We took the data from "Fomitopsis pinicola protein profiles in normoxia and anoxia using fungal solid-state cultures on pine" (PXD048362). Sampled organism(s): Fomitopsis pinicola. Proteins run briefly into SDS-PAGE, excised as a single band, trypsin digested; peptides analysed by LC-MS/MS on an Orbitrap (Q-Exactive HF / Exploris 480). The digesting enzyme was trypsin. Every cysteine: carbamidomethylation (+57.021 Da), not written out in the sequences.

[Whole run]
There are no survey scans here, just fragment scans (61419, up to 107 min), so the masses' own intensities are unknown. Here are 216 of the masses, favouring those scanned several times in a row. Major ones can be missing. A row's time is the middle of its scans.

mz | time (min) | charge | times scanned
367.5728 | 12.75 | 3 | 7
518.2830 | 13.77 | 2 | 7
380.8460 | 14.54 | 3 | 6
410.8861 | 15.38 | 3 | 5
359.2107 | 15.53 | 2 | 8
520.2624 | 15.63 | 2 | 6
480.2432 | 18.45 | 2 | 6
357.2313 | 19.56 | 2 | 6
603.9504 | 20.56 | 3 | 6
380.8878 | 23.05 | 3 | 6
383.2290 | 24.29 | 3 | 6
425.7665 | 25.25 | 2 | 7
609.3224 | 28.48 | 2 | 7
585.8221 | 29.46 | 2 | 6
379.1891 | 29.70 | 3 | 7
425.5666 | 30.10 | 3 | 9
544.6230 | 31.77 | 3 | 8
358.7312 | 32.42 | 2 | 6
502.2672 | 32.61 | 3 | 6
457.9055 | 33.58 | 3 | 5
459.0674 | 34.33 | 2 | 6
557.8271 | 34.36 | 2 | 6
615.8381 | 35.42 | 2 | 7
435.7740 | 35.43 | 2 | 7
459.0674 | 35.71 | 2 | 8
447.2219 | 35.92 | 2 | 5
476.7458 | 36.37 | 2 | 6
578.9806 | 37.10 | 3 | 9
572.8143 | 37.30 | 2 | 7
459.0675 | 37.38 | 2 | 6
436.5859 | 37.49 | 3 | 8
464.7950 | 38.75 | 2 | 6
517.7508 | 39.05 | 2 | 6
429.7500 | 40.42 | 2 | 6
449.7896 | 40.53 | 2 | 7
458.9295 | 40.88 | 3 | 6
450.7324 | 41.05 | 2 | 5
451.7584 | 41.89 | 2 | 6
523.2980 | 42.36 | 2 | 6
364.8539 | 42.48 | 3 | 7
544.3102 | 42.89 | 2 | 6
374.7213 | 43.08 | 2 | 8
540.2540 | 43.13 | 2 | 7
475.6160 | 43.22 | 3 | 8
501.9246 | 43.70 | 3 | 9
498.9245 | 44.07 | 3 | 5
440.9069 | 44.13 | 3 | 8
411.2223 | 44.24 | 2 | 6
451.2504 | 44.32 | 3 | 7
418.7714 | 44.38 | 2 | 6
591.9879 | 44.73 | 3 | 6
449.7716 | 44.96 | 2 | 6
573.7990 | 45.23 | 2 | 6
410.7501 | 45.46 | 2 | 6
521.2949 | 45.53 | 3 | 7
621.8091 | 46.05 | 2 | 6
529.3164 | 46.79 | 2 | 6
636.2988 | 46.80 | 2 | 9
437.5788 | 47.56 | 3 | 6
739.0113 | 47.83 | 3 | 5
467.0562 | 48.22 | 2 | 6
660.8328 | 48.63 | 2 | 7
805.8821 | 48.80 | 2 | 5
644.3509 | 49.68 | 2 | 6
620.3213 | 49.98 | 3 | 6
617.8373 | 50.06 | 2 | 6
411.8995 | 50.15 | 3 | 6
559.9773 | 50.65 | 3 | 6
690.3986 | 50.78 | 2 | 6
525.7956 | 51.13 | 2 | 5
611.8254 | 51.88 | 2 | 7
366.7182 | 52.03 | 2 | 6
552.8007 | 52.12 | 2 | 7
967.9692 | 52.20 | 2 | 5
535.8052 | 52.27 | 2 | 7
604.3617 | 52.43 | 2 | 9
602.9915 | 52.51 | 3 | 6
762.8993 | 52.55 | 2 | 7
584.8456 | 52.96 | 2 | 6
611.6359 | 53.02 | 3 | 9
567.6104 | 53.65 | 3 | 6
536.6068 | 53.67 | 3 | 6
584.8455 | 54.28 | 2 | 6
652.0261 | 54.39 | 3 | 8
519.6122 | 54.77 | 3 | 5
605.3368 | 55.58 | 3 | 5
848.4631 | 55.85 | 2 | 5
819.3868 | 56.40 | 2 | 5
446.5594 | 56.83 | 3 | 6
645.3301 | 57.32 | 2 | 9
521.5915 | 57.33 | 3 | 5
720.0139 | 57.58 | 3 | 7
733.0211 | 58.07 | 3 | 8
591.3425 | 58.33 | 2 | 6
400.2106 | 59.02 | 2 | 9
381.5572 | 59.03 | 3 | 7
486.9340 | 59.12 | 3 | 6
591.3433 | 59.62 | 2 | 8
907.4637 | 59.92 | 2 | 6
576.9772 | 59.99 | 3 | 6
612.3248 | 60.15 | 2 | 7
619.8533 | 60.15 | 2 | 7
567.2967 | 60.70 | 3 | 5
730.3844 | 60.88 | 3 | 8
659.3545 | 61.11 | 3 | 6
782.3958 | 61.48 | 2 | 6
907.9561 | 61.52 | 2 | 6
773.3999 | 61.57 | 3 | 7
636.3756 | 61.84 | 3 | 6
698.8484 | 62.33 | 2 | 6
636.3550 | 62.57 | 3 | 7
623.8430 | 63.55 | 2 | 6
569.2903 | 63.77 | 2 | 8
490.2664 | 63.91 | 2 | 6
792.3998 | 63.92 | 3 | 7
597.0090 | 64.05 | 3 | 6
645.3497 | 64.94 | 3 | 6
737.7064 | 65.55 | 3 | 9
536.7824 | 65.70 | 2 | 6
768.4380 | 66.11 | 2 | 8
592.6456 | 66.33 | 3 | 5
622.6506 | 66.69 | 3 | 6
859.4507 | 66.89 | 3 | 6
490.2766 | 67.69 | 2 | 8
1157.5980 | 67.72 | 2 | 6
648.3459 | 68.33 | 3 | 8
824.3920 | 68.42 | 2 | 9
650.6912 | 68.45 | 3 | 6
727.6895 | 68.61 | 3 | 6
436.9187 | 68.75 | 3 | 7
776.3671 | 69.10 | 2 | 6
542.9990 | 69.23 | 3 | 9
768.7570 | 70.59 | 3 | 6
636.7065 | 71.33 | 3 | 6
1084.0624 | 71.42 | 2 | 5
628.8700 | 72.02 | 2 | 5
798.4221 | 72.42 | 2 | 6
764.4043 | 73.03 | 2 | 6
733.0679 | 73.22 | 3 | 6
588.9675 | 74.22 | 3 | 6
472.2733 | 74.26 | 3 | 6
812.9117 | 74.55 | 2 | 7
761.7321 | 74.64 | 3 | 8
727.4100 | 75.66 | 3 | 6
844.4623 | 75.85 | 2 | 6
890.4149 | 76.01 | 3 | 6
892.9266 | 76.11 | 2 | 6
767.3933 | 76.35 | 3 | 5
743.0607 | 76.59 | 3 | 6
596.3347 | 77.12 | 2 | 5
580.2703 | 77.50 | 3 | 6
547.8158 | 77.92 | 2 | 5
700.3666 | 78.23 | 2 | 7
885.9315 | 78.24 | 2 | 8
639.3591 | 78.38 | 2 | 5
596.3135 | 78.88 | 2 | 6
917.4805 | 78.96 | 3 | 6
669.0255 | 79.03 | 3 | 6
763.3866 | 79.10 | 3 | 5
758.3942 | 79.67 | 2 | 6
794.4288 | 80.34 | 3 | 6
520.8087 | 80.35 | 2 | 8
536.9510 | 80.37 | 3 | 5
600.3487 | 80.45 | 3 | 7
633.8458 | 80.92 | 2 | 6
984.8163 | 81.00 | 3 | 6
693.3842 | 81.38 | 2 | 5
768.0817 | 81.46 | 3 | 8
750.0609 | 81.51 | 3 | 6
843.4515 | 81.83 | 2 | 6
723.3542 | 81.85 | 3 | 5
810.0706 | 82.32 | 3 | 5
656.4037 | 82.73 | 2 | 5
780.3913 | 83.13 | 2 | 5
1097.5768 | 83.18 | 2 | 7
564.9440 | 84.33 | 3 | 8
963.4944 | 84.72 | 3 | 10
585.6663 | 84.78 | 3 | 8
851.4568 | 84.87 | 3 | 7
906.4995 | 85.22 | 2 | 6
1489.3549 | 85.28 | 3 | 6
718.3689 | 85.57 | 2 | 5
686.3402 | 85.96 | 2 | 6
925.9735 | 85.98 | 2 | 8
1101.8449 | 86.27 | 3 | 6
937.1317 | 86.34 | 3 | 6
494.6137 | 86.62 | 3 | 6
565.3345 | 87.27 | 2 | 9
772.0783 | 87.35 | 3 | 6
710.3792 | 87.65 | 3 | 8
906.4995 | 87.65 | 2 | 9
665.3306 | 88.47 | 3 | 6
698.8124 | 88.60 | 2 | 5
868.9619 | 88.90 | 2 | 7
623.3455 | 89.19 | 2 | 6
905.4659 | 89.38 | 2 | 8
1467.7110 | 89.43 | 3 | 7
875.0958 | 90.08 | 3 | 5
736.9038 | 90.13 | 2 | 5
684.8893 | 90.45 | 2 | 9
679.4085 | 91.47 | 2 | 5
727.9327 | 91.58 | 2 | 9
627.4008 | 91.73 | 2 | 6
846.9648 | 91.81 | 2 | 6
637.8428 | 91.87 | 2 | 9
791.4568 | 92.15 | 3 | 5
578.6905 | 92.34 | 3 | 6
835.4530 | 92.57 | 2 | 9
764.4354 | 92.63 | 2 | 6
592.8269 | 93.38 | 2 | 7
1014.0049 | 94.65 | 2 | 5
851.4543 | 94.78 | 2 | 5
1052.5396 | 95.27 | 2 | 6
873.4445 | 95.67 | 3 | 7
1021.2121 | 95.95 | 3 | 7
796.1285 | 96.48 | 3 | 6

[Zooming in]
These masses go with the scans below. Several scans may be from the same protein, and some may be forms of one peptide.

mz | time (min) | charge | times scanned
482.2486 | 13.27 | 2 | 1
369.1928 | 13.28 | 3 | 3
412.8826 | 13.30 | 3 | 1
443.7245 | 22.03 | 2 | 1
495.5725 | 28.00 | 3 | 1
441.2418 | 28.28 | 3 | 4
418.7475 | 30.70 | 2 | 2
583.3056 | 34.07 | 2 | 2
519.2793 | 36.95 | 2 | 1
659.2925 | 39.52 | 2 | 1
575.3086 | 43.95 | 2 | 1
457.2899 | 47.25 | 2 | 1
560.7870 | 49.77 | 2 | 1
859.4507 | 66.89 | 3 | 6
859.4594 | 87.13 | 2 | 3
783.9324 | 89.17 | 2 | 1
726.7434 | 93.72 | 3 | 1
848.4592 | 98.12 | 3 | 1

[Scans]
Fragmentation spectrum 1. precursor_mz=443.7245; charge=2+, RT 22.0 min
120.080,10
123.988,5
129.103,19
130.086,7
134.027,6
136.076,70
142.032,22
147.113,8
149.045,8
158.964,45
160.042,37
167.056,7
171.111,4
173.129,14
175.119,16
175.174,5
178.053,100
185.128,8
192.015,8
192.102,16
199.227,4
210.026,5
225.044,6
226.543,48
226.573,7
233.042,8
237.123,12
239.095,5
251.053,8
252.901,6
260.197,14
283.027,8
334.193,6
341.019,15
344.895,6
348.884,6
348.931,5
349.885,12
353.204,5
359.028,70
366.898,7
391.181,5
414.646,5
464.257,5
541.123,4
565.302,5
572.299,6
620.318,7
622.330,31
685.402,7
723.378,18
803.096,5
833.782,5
What each peak is:
175.12 y1
464.26 y4
622.33 y6
723.38 y7
237.12 a2
120.08 imm. F
136.08 imm. Y
ID: YTGTAFAR [99%]

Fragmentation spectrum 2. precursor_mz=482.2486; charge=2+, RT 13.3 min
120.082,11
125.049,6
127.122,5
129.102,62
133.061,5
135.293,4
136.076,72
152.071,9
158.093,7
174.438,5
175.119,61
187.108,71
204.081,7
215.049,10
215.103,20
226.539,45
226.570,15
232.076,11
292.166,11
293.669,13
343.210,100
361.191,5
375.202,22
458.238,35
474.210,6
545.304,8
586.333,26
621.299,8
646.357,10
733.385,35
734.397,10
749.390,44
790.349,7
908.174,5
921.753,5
What each peak is:
175.12 y1
343.21 y3
458.24 y4
586.33 y5
293.67 y5++
749.39 y6
375.20 y6++
215.10 b2
158.09 y1-NH3
187.11 a2
292.17 int. YK
136.08 imm. Y
ID: DVYKDPAR [99%]

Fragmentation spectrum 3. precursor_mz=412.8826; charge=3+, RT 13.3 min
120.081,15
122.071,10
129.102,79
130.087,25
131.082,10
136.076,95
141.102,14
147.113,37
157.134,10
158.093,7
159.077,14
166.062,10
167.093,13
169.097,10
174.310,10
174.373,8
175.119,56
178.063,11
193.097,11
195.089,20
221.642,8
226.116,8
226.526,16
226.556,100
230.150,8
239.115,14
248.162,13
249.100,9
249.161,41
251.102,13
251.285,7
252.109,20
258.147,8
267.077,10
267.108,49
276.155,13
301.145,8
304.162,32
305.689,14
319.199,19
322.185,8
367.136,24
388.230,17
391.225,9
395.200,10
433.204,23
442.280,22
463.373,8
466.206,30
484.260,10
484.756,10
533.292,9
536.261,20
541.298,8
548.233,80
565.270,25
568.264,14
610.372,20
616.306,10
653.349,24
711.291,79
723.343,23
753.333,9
What each peak is: -
ID: no peptide assigned

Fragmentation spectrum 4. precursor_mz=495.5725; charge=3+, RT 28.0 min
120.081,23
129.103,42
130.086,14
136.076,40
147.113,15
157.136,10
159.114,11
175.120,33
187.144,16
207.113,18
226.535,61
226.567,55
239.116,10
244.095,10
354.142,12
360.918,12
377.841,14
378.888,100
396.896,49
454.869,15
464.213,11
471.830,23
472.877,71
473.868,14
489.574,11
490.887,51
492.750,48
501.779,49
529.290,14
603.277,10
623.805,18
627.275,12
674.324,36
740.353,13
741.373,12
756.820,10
What each peak is:
175.12 y1
529.29 y4
741.37 y6
492.75 y8++
623.81 y10++
674.32 y11++
239.12 b2
489.57 precursor-H2O+++
120.08 imm. F
ID: HTFDSRPDAWPR [99%]

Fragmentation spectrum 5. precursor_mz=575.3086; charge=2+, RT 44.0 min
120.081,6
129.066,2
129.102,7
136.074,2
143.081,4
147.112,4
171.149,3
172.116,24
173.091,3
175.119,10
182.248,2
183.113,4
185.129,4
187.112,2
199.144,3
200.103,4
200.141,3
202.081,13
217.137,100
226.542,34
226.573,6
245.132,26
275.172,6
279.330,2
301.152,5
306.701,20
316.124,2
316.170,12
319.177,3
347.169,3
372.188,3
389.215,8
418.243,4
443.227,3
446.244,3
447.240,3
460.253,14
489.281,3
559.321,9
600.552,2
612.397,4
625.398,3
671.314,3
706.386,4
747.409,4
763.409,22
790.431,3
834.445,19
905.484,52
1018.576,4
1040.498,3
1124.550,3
What each peak is:
147.11 y1
275.17 y3
389.22 y4
460.25 y5
559.32 y6
706.39 y7
763.41 y8
834.45 y9
905.48 y10
1018.58 y11
245.13 b2
316.17 b3
129.10 y1-H2O
200.14 y2-H2O
372.19 y4-NH3
443.23 y5-NH3
217.14 a2
129.07 int. AG
143.08 int. AA
185.13 int. IA
200.10 int. AAG
347.17 int. AAGF
120.08 imm. F
ID: MIAAGFVANGAK [99%]

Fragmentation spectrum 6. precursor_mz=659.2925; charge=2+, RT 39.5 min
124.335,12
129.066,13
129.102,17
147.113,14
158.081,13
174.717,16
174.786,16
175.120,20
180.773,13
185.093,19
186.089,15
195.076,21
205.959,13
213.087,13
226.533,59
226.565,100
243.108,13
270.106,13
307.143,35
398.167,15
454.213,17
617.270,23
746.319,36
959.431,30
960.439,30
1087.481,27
What each peak is:
147.11 y1
307.14 y2
454.21 y3
617.27 y4
746.32 y5
959.43 y8
1087.48 y10
129.10 y1-H2O
213.09 b2-H2O
270.11 b3-H2O
398.17 b5-H2O
186.09 int. GAG
243.11 int. GAGG
960.44 y8 M+1
ID: ETGAGGVEYFCK [99%]

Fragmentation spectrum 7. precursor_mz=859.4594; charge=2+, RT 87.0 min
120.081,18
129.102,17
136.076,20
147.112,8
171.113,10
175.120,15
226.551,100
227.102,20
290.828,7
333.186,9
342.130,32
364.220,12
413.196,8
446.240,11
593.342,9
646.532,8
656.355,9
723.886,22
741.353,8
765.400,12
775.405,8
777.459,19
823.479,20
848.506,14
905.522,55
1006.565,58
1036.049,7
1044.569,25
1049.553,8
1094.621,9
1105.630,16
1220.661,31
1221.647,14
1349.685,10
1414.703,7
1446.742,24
What each peak is:
175.12 y1
333.19 y3
593.34 y5
777.46 y7
848.51 y8
905.52 y9
1006.57 y10
1105.63 y11
1220.66 y12
1349.69 y13
1446.74 y14
723.89 y14++
171.11 b2
765.40 y15-H2O++
227.10 int. PE
342.13 int. PED
120.08 imm. F
ID: IGTPEDVTGAAIFLASR [99%]

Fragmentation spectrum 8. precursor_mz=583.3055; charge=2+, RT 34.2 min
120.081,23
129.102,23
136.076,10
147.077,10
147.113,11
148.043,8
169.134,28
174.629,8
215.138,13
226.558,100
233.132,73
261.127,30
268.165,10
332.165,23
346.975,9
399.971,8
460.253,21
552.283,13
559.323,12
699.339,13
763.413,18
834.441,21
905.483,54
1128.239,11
Relative to scan 5, this peptide measures about 15.99 Da heavier. Shared peaks include scan 5's y1, y5, y6, y8, y9 and y10. Shifted by that mass: that scan's b2 to 261.13, b3 to 332.17.
What each peak is:
147.11 y1
460.25 y5
559.32 y6
763.41 y8
834.44 y9
905.48 y10
261.13 b2
332.17 b3
129.10 y1-H2O
268.17 b3-CH4SO
233.13 a2
120.08 imm. F
ID: M(ox)IAAGFVANGAK [99%]

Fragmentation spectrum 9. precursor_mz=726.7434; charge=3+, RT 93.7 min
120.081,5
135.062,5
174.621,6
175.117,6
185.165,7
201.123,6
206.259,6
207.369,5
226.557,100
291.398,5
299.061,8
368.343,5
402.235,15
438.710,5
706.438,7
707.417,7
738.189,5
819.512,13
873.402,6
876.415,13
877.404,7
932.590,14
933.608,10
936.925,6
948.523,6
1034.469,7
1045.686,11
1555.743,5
What each peak is:
402.24 y4
876.42 y8
438.71 y8++
1034.47 y10
706.44 b6
819.51 b7
932.59 b8
1045.69 b9
120.08 imm. F
ID: RPIPLELLLVSAPDDFPTGK [90%]

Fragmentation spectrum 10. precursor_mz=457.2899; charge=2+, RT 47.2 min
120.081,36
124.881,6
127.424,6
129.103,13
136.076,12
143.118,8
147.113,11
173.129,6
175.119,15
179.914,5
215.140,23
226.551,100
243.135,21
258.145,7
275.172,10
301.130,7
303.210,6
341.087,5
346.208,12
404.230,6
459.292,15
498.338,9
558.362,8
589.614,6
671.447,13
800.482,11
What each peak is:
147.11 y1
275.17 y2
346.21 y3
459.29 y4
558.36 y5
671.45 y6
800.48 y7
243.14 b2
129.10 y1-H2O
258.15 y2-NH3
215.14 a2
ID: IELVLAQK [99%]

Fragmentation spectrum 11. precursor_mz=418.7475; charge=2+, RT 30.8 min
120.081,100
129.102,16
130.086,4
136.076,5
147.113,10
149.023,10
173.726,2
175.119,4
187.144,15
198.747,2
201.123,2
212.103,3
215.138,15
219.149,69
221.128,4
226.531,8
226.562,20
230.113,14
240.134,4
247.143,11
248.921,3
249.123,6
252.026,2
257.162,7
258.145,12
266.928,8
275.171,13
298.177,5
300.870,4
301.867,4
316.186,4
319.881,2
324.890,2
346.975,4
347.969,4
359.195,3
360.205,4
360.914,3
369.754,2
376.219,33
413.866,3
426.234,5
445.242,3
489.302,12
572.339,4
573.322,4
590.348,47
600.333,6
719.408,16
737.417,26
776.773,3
What each peak is:
147.11 y1
275.17 y2
376.22 y3
489.30 y4
590.35 y5
737.42 y6
247.14 b2
129.10 y1-H2O
130.09 y1-NH3
257.16 y2-H2O
258.15 y2-NH3
359.20 y3-NH3
572.34 y5-H2O
573.32 y5-NH3
719.41 y6-H2O
360.21 y6-H2O++
219.15 a2
187.14 int. TL-CO
212.10 int. TQ-H2O
215.14 int. TL
221.13 int. FT-CO
230.11 int. TQ
249.12 int. FT
298.18 int. TLT-H2O
316.19 int. TLT
120.08 imm. F
ID: VFTLTQK [99%]

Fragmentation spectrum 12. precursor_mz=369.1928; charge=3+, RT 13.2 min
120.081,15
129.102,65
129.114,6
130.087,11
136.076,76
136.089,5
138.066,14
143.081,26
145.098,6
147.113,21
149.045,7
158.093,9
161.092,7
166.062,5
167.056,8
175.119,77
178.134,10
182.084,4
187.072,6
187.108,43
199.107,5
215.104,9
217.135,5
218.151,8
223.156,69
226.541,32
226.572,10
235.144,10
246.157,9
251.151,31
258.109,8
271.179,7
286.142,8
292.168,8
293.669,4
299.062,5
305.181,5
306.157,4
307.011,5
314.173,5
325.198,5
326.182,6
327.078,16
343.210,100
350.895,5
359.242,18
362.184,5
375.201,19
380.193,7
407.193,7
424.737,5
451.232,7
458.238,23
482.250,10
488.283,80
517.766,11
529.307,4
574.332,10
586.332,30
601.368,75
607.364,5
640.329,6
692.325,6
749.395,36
Compared with scan 2, this peptide measures about 142.07 Da heavier. Shared peaks include scan 2's y1, y3, y4, y5, y5++, y6 and y6++.
What each peak is:
175.12 y1
246.16 y2
343.21 y3
458.24 y4
586.33 y5
293.67 y5++
749.40 y6
375.20 y6++
424.74 y7++
482.25 y8++
517.77 y9++
143.08 b2
258.11 b3
158.09 y1-NH3
325.20 y3-H2O
326.18 y3-NH3
286.14 int. ADV
407.19 int. YKD
129.11 imm. R
136.08 imm. Y
ID: AADVYKDPAR [99%]

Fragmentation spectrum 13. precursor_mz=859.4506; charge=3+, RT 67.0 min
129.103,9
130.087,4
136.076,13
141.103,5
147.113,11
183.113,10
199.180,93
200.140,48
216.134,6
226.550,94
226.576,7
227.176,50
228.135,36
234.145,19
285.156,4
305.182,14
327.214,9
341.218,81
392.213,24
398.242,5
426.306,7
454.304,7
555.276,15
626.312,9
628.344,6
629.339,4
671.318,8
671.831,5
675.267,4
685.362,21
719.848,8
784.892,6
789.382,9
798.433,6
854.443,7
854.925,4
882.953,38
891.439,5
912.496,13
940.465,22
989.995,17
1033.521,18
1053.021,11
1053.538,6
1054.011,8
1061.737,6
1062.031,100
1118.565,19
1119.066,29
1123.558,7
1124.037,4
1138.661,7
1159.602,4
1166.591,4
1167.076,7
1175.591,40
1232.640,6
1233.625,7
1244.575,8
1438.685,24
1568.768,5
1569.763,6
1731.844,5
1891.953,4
What each peak is:
147.11 y1
234.15 y2
305.18 y3
392.21 y4
555.28 y5
626.31 y6
789.38 y7
1244.58 y11
671.32 y12++
1438.69 y13
719.85 y13++
854.44 y15++
882.95 y16++
940.47 y17++
990.00 y18++
1033.52 y19++
1062.03 y20++
1118.57 y21++
1175.59 y22++
227.18 b2
341.22 b3
454.30 b4
1138.66 b11
129.10 y1-H2O
130.09 y1-NH3
216.13 y2-H2O
1053.02 y20-H2O++
1166.59 y22-H2O++
1167.08 y22-NH3++
199.18 a2
426.31 a4
200.14 int. IN-CO
228.14 int. IN
285.16 int. NIG
327.21 int. GLR
398.24 int. INIG
136.08 imm. Y
1119.07 y21++ M+1
ID: IINIGSVDGLRPPPQETYAYSASK [99%]

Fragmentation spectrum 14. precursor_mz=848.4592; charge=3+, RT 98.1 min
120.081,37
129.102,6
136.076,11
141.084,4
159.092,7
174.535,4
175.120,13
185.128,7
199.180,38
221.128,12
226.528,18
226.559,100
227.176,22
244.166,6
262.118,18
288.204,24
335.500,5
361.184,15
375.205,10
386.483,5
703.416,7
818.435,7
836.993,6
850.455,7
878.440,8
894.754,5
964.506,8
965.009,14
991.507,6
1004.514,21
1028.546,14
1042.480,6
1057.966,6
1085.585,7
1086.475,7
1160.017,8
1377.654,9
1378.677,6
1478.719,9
What each peak is:
175.12 y1
288.20 y2
850.46 y14++
964.51 y16++
1028.55 y17++
262.12 b2
375.21 b3
120.08 imm. F
965.01 y16++ M+1
ID: FNLLQLDQQLIFRPGEEVDLR [90%]

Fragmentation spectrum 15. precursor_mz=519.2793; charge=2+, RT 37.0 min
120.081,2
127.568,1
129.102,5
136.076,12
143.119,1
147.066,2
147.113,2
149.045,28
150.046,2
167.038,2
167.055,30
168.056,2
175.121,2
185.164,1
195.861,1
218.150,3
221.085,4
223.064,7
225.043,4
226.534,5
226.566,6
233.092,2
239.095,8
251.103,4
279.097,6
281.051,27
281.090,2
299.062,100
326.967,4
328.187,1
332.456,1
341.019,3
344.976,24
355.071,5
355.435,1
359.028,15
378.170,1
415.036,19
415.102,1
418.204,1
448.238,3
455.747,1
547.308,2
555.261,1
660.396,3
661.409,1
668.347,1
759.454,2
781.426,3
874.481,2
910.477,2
What each peak is:
147.11 y1
218.15 y2
448.24 y4
547.31 y5
660.40 y6
759.45 y7
874.48 y8
279.10 b2
378.17 b3
129.10 y1-H2O
251.10 a2
136.08 imm. Y
ID: YDVIVTEAK [90%]

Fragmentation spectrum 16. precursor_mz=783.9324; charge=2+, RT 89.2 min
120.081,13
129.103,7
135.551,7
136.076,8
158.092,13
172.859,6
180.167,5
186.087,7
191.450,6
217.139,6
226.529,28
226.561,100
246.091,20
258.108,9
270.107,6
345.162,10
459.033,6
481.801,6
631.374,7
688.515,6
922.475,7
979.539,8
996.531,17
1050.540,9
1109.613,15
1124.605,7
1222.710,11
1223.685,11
What each peak is:
631.37 y5
996.53 y8
1109.61 y9
1222.71 y10
246.09 b2
345.16 b3
158.09 y1-NH3
136.08 imm. Y
ID: MNVLLTTYEITLR [90%]

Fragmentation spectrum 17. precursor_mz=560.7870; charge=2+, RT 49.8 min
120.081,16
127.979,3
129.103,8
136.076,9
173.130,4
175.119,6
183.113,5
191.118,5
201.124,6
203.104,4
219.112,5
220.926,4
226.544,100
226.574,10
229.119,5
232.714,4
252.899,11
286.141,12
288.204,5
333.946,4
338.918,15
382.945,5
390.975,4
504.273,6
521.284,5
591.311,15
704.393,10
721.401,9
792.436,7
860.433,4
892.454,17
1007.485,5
What each peak is:
175.12 y1
288.20 y2
591.31 y5
704.39 y6
892.45 y8
1007.49 y9
229.12 b2
286.14 b3
201.12 a2
ID: LDGMISSELR [99%]

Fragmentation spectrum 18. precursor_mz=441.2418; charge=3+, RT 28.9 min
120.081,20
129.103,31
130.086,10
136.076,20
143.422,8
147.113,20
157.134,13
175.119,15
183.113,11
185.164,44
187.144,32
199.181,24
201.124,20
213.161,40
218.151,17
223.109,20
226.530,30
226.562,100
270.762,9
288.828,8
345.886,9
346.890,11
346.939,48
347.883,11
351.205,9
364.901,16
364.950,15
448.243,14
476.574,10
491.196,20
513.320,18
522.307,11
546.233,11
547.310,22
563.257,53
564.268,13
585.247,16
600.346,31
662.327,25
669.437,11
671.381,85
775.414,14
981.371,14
Relative to scan 15, this peptide measures about 284.16 Da heavier. The peaks in common include that scan's y1, y2, y4 and y5. Shifted by that mass: that scan's b2 to 563.26 (b4 here), b3 to 662.33 (b5 here).
What each peak is:
147.11 y1
218.15 y2
448.24 y4
547.31 y5
563.26 b4
662.33 b5
775.41 b6
129.10 y1-H2O
130.09 y1-NH3
201.12 y2-NH3
546.23 b4-NH3
136.08 imm. Y
ID: QRYDVIVTEAK [99%]

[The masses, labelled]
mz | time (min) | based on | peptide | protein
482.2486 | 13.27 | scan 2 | DVYKDPAR | NAD-binding protein (S8DWL2)
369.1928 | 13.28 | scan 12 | AADVYKDPAR | NAD-binding protein (S8DWL2)
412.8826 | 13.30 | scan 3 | not assigned | -
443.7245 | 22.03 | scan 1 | YTGTAFAR | Transcription regulator (S8FH70)
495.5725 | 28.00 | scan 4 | HTFDSRPDAWPR | Dolichyl-phosphate-mannose--protein mannosyltransferase (S8DNP7)
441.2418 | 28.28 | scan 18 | QRYDVIVTEAK | Transcription regulator (S8FH70)
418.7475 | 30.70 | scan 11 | VFTLTQK | NAD-binding protein (S8DWL2)
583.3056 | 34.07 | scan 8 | M(ox)IAAGFVANGAK | NAD-binding protein (S8DWL2)
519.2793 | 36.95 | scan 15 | YDVIVTEAK | Transcription regulator (S8FH70)
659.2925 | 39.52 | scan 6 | ETGAGGVEYFCK | Transcription regulator (S8FH70)
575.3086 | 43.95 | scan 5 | MIAAGFVANGAK | NAD-binding protein (S8DWL2)
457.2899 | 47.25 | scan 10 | IELVLAQK | Transcription regulator (S8FH70)
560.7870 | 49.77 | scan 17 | LDGMISSELR | Transcription regulator (S8FH70)
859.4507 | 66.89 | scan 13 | IINIGSVDGLRPPPQETYAYSASK | NAD-binding protein (S8DWL2)
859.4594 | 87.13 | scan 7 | IGTPEDVTGAAIFLASR | NAD-binding protein (S8DWL2)
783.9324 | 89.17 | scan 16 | MNVLLTTYEITLR | Transcription regulator (S8FH70)
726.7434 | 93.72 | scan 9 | RPIPLELLLVSAPDDFPTGK | CNH-domain-containing protein (S8EEJ6)
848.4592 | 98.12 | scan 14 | FNLLQLDQQLIFRPGEEVDLR | CNH-domain-containing protein (S8EEJ6)

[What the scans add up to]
- Scans 1, 6, 10, 15, 16, 17 and 18: 7 peptides of Transcription regulator (FOMPIDRAFT_38562, S8FH70, Fomitopsis schrenkii). These scans cover residues 181-192, 341-348, 365-377, 612-621, 911-921 and 1220-1227 of its 1320 residues.
- Scans 2, 5, 7, 8, 11, 12 and 13: 6 peptides of NAD-binding protein (FOMPIDRAFT_162356, S8DWL2, Fomitopsis schrenkii). These scans cover residues 29-40, 127-133, 148-181 and 235-251 of its 280 residues.
- Scans 9 and 14: 2 peptides of CNH-domain-containing protein (FOMPIDRAFT_1142932, S8EEJ6, Fomitopsis schrenkii). These scans cover residues 464-484 and 533-552 of its 1016 residues.